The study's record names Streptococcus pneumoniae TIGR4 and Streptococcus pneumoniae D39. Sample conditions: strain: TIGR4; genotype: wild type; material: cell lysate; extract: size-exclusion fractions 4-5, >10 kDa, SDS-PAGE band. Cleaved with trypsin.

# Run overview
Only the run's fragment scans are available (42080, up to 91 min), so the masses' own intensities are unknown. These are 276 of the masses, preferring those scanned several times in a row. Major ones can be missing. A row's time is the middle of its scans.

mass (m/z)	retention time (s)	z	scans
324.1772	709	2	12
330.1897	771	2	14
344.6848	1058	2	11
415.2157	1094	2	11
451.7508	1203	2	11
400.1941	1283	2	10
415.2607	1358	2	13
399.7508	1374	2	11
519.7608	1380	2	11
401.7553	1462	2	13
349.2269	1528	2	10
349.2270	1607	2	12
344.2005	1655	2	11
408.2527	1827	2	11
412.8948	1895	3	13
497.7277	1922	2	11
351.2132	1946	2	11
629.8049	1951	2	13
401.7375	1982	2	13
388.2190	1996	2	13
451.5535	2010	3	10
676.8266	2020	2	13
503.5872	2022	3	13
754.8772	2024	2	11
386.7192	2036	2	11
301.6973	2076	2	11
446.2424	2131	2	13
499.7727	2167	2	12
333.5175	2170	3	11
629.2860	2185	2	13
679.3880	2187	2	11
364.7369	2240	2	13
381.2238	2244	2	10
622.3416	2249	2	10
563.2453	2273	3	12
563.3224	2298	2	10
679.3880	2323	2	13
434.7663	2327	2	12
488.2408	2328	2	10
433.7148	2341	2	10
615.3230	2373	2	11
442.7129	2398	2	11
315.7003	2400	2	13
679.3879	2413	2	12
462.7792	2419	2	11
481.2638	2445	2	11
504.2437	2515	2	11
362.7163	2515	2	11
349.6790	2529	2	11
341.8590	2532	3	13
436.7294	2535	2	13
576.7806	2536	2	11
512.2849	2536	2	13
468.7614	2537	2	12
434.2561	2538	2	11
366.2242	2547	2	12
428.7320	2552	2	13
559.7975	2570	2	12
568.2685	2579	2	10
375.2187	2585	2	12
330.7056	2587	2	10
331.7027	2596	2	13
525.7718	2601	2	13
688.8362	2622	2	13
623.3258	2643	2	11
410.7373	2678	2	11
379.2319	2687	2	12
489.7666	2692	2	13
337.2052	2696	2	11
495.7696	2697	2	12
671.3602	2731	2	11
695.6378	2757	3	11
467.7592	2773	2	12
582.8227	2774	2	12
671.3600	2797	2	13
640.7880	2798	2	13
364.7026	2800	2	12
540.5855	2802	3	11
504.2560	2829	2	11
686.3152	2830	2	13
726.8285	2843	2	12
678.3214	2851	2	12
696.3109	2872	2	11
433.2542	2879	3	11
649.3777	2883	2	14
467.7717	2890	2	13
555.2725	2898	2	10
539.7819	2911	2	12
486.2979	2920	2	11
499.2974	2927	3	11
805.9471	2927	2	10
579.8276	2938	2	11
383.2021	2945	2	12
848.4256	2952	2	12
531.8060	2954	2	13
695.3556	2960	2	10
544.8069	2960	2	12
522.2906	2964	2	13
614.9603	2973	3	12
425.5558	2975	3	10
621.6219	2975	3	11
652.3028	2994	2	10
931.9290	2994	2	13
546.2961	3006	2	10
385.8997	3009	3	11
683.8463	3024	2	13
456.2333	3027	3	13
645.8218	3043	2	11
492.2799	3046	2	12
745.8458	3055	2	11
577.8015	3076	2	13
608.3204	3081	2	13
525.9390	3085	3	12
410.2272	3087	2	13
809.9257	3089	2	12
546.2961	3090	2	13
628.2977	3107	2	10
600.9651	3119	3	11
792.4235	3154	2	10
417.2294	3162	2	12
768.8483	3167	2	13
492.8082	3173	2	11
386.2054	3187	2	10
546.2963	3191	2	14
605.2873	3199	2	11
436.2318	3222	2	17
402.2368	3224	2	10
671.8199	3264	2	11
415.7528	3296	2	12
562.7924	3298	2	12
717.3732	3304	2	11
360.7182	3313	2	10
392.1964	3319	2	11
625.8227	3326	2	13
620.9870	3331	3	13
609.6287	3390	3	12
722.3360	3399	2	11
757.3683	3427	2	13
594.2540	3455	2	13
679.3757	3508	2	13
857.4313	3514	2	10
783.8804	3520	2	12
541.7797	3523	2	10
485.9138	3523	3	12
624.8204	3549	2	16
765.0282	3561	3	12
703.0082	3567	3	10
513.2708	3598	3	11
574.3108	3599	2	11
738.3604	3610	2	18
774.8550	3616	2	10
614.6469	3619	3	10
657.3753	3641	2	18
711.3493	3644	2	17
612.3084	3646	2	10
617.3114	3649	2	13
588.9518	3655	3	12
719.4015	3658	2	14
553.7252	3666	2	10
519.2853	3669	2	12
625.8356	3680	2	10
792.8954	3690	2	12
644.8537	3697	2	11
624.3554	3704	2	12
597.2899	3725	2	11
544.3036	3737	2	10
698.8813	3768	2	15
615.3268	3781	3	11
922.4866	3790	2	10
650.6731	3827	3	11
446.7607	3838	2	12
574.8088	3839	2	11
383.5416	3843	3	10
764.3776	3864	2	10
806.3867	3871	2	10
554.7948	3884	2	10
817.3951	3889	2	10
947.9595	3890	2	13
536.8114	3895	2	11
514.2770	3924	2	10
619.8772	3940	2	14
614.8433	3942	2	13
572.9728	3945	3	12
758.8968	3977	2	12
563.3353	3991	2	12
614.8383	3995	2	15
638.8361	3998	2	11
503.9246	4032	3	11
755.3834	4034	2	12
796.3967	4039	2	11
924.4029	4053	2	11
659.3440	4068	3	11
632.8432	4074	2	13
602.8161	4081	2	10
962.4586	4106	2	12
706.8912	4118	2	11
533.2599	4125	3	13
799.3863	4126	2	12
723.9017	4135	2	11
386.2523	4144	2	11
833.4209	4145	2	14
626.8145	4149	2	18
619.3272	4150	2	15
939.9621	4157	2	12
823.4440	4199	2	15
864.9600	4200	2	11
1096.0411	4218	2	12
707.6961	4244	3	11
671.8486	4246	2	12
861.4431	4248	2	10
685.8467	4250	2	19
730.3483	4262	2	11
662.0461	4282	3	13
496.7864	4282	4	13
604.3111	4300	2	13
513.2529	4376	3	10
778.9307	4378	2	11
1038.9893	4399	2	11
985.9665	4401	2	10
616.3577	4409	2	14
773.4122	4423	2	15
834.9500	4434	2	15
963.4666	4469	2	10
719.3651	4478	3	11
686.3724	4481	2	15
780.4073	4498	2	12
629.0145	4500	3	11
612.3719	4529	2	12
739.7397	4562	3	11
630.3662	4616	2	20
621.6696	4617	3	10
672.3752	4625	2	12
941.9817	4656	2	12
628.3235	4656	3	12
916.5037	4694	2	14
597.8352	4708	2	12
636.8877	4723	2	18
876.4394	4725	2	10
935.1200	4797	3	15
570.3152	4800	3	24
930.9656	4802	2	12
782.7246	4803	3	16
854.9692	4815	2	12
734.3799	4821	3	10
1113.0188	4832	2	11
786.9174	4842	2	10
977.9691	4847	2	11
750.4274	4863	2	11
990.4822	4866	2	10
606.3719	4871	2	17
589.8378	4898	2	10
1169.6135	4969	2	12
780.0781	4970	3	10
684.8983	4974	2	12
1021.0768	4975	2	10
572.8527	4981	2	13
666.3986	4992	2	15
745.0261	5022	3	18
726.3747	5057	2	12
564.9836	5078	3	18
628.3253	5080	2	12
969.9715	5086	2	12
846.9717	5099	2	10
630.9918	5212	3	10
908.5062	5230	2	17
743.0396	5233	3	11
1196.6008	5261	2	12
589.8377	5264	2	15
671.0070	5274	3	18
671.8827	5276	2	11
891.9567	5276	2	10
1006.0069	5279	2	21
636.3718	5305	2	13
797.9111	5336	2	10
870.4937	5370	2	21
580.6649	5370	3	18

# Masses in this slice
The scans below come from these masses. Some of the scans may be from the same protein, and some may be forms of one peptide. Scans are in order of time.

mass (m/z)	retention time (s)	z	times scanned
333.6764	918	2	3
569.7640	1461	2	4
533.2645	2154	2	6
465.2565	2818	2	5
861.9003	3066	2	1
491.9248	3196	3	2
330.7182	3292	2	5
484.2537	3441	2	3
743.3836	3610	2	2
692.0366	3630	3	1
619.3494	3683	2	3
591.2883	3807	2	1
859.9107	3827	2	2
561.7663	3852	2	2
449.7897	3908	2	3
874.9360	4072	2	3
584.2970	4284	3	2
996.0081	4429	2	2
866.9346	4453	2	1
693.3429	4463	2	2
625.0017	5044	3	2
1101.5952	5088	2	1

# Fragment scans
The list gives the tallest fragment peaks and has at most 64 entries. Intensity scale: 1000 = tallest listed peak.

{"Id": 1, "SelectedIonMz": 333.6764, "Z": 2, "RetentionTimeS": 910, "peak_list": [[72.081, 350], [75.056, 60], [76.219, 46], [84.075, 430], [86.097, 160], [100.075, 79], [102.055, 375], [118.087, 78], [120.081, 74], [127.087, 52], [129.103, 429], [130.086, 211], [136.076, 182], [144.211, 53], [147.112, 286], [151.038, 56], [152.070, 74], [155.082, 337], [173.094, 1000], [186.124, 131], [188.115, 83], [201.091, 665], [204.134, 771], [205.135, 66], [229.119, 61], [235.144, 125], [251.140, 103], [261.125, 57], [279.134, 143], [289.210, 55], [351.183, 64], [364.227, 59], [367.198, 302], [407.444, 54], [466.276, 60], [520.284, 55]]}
Peak identities: none made
Ranked matches: unknown

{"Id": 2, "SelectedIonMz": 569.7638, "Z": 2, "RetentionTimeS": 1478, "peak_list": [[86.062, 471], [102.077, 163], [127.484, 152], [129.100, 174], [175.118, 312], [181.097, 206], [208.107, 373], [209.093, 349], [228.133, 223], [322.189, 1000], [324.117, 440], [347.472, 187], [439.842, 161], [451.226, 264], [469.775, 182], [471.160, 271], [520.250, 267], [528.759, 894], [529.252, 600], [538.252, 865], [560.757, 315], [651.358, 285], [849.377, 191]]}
Peak identities:
mz,ion
175.118,y1
208.107,b2-H2O
209.093,b2-NH3
322.189,y2
324.117,b3-NH3
451.226,y3
471.160,b4-NH3
520.250,y4-H2O
538.252,y4
560.757,parent-H2O++
651.358,y5
Ranked matches: {"QPDM(+15.99)LSEFR": "99%"}
From: ATP synthase subunit c (atpE, Q04HT3)

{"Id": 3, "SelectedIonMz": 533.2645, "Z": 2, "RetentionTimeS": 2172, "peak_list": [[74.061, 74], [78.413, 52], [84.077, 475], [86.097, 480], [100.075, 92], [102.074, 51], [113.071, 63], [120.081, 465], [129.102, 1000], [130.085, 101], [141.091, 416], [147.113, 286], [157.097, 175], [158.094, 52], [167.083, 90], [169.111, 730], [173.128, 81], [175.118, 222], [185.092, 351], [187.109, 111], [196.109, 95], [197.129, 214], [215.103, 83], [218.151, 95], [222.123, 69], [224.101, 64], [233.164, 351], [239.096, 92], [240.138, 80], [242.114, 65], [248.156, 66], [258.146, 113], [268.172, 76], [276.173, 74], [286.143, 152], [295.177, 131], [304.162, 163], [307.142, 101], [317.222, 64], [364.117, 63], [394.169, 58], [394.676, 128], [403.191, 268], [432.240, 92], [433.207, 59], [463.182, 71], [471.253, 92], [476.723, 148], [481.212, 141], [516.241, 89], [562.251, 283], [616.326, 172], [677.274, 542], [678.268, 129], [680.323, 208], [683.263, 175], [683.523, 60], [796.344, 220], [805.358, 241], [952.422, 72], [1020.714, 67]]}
Peak identities:
mz,ion
86.097,Imm-L/I
120.081,Imm-F
158.094,y1-NH3
175.118,y1
233.164,a2
304.162,y2
394.676,y6-NH3++
403.191,y6++
433.207,y3
476.723,y7++
562.251,y4
677.274,y5
805.358,y6
952.422,y7
Ranked matches: {"LFKDEEER": "99%"}
From: Oligopeptide transport ATP-binding protein AmiF (amiF, P18766)

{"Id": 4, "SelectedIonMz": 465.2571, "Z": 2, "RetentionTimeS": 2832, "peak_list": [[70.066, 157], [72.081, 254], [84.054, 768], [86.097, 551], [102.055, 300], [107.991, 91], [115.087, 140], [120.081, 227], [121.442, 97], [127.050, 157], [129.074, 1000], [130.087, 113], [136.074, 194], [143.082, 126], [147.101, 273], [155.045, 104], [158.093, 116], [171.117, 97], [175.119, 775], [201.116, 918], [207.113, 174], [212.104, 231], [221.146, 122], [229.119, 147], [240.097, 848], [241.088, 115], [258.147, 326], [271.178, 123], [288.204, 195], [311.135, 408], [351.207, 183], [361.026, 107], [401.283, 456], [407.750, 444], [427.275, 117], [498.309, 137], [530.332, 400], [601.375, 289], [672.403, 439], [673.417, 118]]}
Peak identities:
mz,ion
86.097,Imm-L/I
102.055,a1
115.087,AA-CO internal
143.082,AA internal
158.093,y1-NH3
175.119,y1
240.097,b2-H2O
271.178,y2-NH3
288.204,y2
311.135,b3-H2O
401.283,y3
530.332,y4
601.375,y5
672.403,y6
Ranked matches: {"EQAAELIR": "99%"}
From: Oligopeptide transport ATP-binding protein AmiF (amiF, P18766)

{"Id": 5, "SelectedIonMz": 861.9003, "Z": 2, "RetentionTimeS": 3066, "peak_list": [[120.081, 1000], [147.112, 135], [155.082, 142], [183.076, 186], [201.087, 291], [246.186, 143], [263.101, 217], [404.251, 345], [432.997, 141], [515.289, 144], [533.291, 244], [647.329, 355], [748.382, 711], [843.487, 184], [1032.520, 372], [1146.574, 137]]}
Peak identities:
mz,ion
120.081,Imm-F
147.112,y1
183.076,b2-H2O
201.087,b2
246.186,y2
263.101,FD internal
404.251,y4
515.289,y5-H2O
533.291,y5
647.329,y6
748.382,y7
1032.520,y10
1146.574,y11
Ranked matches: {"EAFDNNGNITNEGTVK": "99%"}
From: Oxidoreductase (SP_1472, A0A0H2UQN8)

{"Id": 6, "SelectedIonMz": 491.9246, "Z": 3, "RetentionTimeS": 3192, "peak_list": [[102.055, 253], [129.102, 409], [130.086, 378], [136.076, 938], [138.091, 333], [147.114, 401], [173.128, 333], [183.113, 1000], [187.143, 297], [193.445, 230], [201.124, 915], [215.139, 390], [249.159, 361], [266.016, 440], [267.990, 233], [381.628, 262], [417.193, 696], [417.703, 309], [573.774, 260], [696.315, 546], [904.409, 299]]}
Peak identities: none made
Ranked matches: no peptide assigned

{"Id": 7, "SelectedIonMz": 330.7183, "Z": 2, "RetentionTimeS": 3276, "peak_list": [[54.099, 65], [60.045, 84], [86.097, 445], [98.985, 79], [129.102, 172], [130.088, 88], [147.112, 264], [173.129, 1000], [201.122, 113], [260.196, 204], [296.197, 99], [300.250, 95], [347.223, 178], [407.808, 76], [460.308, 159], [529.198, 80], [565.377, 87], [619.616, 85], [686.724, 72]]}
Peak identities: none made
Ranked matches: none found

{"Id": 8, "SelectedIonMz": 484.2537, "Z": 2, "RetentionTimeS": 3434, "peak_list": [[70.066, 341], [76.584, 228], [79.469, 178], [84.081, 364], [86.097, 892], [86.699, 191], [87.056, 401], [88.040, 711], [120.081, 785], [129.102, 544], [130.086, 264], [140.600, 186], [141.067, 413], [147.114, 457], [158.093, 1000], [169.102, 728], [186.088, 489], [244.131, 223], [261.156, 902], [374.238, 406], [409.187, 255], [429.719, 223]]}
Peak identities:
mz,ion
84.081,Imm-K-NH3
86.097,Imm-L/I
87.056,a1
120.081,Imm-F
129.102,y1-H2O
130.086,y1-NH3
147.114,y1
158.093,a2
186.088,b2
244.131,y2-NH3
261.156,y2
374.238,y3
409.187,NFF internal
Ranked matches: {"NANFFINK": "98%"}
From: Oligopeptide transport ATP-binding protein AmiF (amiF, P18766)

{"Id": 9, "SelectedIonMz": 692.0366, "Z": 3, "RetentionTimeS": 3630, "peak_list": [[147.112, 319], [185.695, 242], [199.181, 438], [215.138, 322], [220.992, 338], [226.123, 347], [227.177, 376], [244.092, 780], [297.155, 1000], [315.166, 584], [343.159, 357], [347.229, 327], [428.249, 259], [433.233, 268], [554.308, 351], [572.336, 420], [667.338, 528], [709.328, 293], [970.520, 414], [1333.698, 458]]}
Peak identities:
mz,ion
147.112,y1
199.181,II-CO internal
215.138,TI internal
227.177,II internal
244.092,b3
315.166,a4
343.159,b4
347.229,y3
554.308,y10++
667.338,y12++
970.520,y9
1333.698,y12
Ranked matches: {"ADGVIIATPEHNHTISASLK": "90%"}
From: Oxidoreductase (SP_1472, A0A0H2UQN8)

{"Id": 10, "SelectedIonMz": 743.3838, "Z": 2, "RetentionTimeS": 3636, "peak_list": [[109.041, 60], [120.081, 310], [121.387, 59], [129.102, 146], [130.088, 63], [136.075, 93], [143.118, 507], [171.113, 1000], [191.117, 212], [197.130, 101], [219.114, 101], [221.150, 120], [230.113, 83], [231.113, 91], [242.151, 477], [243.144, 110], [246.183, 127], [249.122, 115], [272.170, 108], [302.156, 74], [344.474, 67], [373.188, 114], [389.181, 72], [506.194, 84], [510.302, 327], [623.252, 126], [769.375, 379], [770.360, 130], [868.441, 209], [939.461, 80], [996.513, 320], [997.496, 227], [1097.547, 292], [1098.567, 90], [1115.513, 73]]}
Peak identities:
mz,ion
120.081,Imm-F
129.102,y1-H2O
130.088,y1-NH3
136.075,Imm-Y
143.118,a2
171.113,b2
191.117,AF-CO internal
219.114,AF internal
230.113,TGA internal
231.113,FT-H2O internal
242.151,b3
246.183,y2
249.122,FT internal
769.375,y7
868.441,y8
996.513,y10
1097.547,y11
Ranked matches: {"VAAFTGAVSGDTYVK": "99%"}
From: Oxidoreductase (SP_1472, A0A0H2UQN8)

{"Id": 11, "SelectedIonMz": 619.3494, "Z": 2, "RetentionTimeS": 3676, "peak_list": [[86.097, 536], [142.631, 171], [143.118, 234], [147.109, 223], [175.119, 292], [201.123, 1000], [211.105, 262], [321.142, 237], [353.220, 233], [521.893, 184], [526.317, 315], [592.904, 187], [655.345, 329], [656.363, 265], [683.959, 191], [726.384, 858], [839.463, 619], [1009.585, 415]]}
Peak identities:
mz,ion
86.097,Imm-L/I
175.119,y1
201.123,a2
211.105,b2-H2O
526.317,y4
655.345,y5
726.384,y6
839.463,y7
1009.585,y9
Ranked matches: {"EVGLLAEHLTR": "99%"}
From: Oligopeptide transport ATP-binding protein AmiF (amiF, P18766)

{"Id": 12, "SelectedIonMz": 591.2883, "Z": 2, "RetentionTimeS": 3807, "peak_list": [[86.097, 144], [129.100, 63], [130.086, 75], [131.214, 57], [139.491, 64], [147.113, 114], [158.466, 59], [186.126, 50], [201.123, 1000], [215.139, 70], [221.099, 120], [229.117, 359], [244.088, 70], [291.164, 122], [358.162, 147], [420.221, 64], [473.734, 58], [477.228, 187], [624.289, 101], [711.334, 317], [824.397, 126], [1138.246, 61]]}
Peak identities:
mz,ion
86.097,Imm-L/I
129.100,y1-H2O
130.086,y1-NH3
147.113,y1
201.123,a2
229.117,b2
291.164,y3
358.162,b3
477.228,y5
624.289,y6
711.334,y7
824.397,y8
Ranked matches: {"DLEISFGEGSK": "99%"}
From: Oligopeptide transport ATP-binding protein AmiF (amiF, P18766)

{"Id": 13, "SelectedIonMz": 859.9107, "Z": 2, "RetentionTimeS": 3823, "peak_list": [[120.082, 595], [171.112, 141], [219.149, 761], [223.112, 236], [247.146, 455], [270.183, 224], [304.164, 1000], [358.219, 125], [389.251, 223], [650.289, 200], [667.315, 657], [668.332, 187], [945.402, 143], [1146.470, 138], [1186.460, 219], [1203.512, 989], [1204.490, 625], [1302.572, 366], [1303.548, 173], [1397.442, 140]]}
Peak identities:
mz,ion
120.082,Imm-F
171.112,GL internal
219.149,a2
247.146,b2
270.183,VGL internal
304.164,b3
650.289,y5-NH3
667.315,y5
945.402,y7
1146.470,y9
1186.460,y10-NH3
1203.512,y10
1302.572,y11
Ranked matches: {"FVGLVGSNYDQSYNR": "99%"}
From: Oxidoreductase (SP_1472, A0A0H2UQN8)

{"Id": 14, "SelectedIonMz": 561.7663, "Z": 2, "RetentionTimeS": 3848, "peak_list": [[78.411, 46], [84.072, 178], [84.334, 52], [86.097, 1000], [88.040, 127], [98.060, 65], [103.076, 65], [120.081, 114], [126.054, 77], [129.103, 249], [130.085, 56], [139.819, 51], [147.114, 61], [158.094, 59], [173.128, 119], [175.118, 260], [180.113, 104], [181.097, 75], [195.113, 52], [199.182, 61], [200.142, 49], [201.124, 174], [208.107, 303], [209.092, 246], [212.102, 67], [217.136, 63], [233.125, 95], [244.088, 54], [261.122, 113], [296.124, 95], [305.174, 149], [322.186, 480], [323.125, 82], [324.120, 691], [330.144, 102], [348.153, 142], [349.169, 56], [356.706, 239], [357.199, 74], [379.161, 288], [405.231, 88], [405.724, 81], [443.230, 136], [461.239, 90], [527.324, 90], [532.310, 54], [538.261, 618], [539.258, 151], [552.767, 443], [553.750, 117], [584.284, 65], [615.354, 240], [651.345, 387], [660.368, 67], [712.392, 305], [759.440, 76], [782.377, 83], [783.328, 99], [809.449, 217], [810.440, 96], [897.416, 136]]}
Against scan 2, the neutral mass is about 15.99 Da lighter. Recurring here: scan 2's y1, y2, y4 and y5.
Peak identities:
mz,ion
86.097,Imm-L/I
88.040,Imm-D
120.081,Imm-F
158.094,y1-NH3
173.128,LS-CO internal
175.118,y1
201.124,LS internal
208.107,b2-H2O
209.092,b2-NH3
261.122,y4-NH3++
322.186,y2
324.120,b3-NH3
538.261,y4
651.345,y5
782.377,y6
783.328,b7-H2O
897.416,y7
Ranked matches: {"QPDMLSEFR": "99%"}
From: ATP synthase subunit c (atpE, Q04HT3)
Looks chimeric with: AKPYSIVIPPPNVTGK (3+), giving y1 147.114, b6 660.368, y7 712.392, b7 759.440, y8 809.449

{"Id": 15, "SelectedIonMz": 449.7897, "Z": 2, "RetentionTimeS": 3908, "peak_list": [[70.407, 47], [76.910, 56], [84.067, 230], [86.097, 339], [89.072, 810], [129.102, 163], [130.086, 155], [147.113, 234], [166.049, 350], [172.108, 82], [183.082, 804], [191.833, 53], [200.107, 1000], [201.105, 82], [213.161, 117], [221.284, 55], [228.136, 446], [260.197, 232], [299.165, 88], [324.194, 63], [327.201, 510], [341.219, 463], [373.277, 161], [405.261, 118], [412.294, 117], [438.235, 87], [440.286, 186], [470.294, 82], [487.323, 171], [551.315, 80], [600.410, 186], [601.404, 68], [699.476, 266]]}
Peak identities:
mz,ion
86.097,Imm-L/I
129.102,y1-H2O
130.086,y1-NH3
147.113,y1
172.108,a2
200.107,b2
260.197,y2
327.201,VLN internal
341.219,QVL internal
373.277,y3
440.286,VLNL internal
470.294,y4-NH3
487.323,y4
600.410,y5
699.476,y6
Ranked matches: {"AQVLNLLK": "99%"}
From: Oligopeptide transport ATP-binding protein AmiF (amiF, P18766)

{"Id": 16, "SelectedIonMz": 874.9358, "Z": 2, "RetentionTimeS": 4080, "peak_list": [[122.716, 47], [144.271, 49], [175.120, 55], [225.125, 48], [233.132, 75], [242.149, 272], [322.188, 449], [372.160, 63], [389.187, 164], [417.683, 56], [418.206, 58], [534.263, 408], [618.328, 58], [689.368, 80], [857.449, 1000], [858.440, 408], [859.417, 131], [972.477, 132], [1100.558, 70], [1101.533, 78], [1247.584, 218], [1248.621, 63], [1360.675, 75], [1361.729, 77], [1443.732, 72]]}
Peak identities:
mz,ion
175.120,y1
225.125,b2-NH3
242.149,b2
372.160,b3-NH3
389.187,b3
418.206,y3
618.328,y5
689.368,y6
857.449,y8
972.477,y9
1247.584,y11
1360.675,y12
1443.732,y13-CH4SO
Ranked matches: {"IQM(+15.99)IFQDPAASLNER": "99%"}
From: Oligopeptide transport ATP-binding protein AmiF (amiF, P18766)

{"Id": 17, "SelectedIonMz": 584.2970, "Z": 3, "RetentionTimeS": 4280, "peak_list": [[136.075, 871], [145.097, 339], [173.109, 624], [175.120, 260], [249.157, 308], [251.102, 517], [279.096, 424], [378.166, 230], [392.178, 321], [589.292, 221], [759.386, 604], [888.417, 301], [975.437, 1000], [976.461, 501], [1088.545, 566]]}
Peak identities:
mz,ion
136.075,Imm-Y
145.097,a2
175.120,y1
251.102,DY-CO internal
279.096,DY internal
378.166,VDY internal
392.178,DYI internal
589.292,y4
759.386,y6
888.417,y7
1088.545,y9
Ranked matches: {"ATVDYIISEGLYNHR": "90%"}
From: Oligopeptide transport ATP-binding protein AmiF (amiF, P18766)

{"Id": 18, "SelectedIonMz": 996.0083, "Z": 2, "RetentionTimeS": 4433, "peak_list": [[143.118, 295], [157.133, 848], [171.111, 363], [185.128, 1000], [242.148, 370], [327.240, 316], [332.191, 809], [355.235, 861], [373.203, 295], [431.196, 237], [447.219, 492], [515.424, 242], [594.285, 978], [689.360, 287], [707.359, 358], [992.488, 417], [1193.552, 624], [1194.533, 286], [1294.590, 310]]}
Peak identities:
mz,ion
143.118,IG-CO internal
157.133,a2
171.111,IG internal
185.128,b2
327.240,a4
332.191,y3
355.235,b4
447.219,y4
594.285,y5
689.360,y6-H2O
707.359,y6
992.488,y9
Ranked matches: {"AIIGLNDTSNGDIIFDGQK": "90%"}
From: Oligopeptide transport ATP-binding protein AmiF (amiF, P18766)

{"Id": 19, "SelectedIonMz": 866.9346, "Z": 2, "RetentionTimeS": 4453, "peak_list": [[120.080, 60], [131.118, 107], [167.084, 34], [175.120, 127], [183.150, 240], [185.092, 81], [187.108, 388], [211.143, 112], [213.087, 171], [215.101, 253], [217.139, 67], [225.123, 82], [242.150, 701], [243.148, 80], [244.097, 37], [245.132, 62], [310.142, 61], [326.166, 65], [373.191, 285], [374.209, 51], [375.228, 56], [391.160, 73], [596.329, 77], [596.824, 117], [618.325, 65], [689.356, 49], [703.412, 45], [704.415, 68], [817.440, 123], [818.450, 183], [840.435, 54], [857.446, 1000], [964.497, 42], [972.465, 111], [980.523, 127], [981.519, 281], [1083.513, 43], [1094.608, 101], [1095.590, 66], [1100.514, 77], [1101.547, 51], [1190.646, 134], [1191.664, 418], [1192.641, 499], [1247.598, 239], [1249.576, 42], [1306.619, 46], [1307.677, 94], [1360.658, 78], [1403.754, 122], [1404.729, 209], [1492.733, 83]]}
Against scan 16, this peptide measures about 16.00 Da lighter. Shared peaks include that scan's b2, y1, y5, y6, y8, y9 and y11. Moved by the same mass: that scan's b3 to 373.191.
Peak identities:
mz,ion
120.080,Imm-F
175.120,y1
225.123,b2-NH3
242.150,b2
373.191,b3
391.160,FQD internal
618.325,y5
689.356,y6
840.435,y8-NH3
857.446,y8
972.465,y9
1083.513,y10-NH3
1100.514,y10
1247.598,y11
Ranked matches: {"IQMIFQDPAASLNER": "99%"}
From: Oligopeptide transport ATP-binding protein AmiF (amiF, P18766)

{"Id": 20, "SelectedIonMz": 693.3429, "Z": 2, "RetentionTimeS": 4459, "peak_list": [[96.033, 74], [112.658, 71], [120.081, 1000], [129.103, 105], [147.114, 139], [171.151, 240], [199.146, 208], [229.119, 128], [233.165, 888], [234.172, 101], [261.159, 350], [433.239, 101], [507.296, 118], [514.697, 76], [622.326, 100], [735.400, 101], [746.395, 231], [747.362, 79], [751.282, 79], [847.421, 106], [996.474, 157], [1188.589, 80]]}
Peak identities:
mz,ion
120.081,Imm-F
129.103,y1-H2O
147.114,y1
229.119,LD internal
233.165,a2
261.159,b2
507.296,y4
622.326,y5
735.400,y6
996.474,y8
Ranked matches: {"FLETC(+57.02)LDNFVK": "99%"}
From: Oxidoreductase (SP_1472, A0A0H2UQN8)

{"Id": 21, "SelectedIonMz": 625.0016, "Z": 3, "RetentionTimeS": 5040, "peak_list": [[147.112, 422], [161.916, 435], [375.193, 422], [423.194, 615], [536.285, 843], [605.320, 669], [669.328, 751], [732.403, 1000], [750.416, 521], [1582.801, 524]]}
Peak identities:
mz,ion
147.112,y1
423.194,b4
536.285,b5
669.328,y5
732.403,b7-H2O
750.416,b7
Ranked matches: {"LDHGILTVNQIDM(+15.99)FLK": "90%"}
From: Oxidoreductase (SP_1472, A0A0H2UQN8)

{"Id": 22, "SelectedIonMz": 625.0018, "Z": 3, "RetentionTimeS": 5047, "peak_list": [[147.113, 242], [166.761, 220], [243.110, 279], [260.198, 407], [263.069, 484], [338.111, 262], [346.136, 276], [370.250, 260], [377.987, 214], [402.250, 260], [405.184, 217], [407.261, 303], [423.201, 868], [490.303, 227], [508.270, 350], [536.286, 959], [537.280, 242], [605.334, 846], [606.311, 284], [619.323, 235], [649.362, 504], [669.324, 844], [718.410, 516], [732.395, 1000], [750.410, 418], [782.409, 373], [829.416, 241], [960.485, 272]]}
The same precursor as scan 21 and at about the same time. The peaks in common include that scan's b4, b5, b7, y1 and y5.
Peak identities:
mz,ion
147.113,y1
243.110,NQ internal
260.198,y2
263.069,DM(+15.99) internal
405.184,b4-H2O
407.261,y3
423.201,b4
490.303,y4-CH4SO
536.286,b5
537.280,y4-NH3
619.323,parent-NH3+++
649.362,b6
669.324,y5
718.410,y6-CH4SO
732.395,b7-H2O
750.410,b7
782.409,y6
Ranked matches: {"LDHGILTVNQIDM(+15.99)FLK": "99%"}
From: Oxidoreductase (SP_1472, A0A0H2UQN8)

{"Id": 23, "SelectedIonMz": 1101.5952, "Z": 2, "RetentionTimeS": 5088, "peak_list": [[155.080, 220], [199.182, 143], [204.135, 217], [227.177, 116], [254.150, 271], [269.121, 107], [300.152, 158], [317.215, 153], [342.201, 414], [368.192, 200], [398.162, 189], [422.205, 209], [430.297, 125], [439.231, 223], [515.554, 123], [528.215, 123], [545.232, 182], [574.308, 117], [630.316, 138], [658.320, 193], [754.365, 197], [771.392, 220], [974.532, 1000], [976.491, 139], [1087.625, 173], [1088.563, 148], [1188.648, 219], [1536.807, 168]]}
Peak identities:
mz,ion
155.080,PG internal
199.182,a2
204.135,y2
227.177,b2
254.150,PGV internal
317.215,y3
342.201,b3
368.192,PGVN internal
430.297,y4
439.231,PGVNA internal
545.232,PGNEF internal
658.320,PGNEFL internal
974.532,y9
1087.625,y10
1188.648,y11
1536.807,y14
Ranked matches: {"ILDAPGVNAYTLPGNEFLLGK": "90%"}
From: Oxidoreductase (SP_1472, A0A0H2UQN8)

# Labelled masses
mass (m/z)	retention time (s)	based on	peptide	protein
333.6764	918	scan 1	unassigned	-
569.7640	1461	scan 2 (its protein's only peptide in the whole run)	QPDM(+15.99)LSEFR	atpE (rests on one peptide)
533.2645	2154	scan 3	LFKDEEER	amiF
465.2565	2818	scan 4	EQAAELIR	amiF
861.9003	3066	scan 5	EAFDNNGNITNEGTVK	Oxidoreductase (A0A0H2UQN8)
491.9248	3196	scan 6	unassigned	-
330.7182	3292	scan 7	unassigned	-
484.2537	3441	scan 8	NANFFINK	amiF
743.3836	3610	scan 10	VAAFTGAVSGDTYVK	Oxidoreductase (A0A0H2UQN8)
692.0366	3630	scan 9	ADGVIIATPEHNHTISASLK	Oxidoreductase (A0A0H2UQN8)
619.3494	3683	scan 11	EVGLLAEHLTR	amiF
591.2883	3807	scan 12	DLEISFGEGSK	amiF
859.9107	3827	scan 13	FVGLVGSNYDQSYNR	Oxidoreductase (A0A0H2UQN8)
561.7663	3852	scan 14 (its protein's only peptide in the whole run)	QPDMLSEFR	atpE (rests on one peptide)
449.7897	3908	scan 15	AQVLNLLK	amiF
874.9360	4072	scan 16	IQM(+15.99)IFQDPAASLNER	amiF
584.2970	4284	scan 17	ATVDYIISEGLYNHR	amiF
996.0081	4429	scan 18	AIIGLNDTSNGDIIFDGQK	amiF
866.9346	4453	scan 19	IQMIFQDPAASLNER	amiF
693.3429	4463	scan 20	FLETC(+57.02)LDNFVK	Oxidoreductase (A0A0H2UQN8)
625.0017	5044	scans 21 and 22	LDHGILTVNQIDM(+15.99)FLK	Oxidoreductase (A0A0H2UQN8)
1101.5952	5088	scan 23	ILDAPGVNAYTLPGNEFLLGK	Oxidoreductase (A0A0H2UQN8)

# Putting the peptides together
- Scans 3, 4, 8, 11, 12, 15, 16, 17, 18 and 19: 9 peptides of Oligopeptide transport ATP-binding protein AmiF (amiF, P18766). These scans cover residues 10-20, 27-34, 54-72, 80-87, 89-126, 136-146 and 187-194 of its 308 residues.
- Scans 5, 9, 10, 13, 20, 21, 22 and 23: 7 peptides of Oxidoreductase (SP_1472, A0A0H2UQN8). These scans cover residues 3-17, 66-85, 125-145, 148-174 and 217-247 of its 414 residues.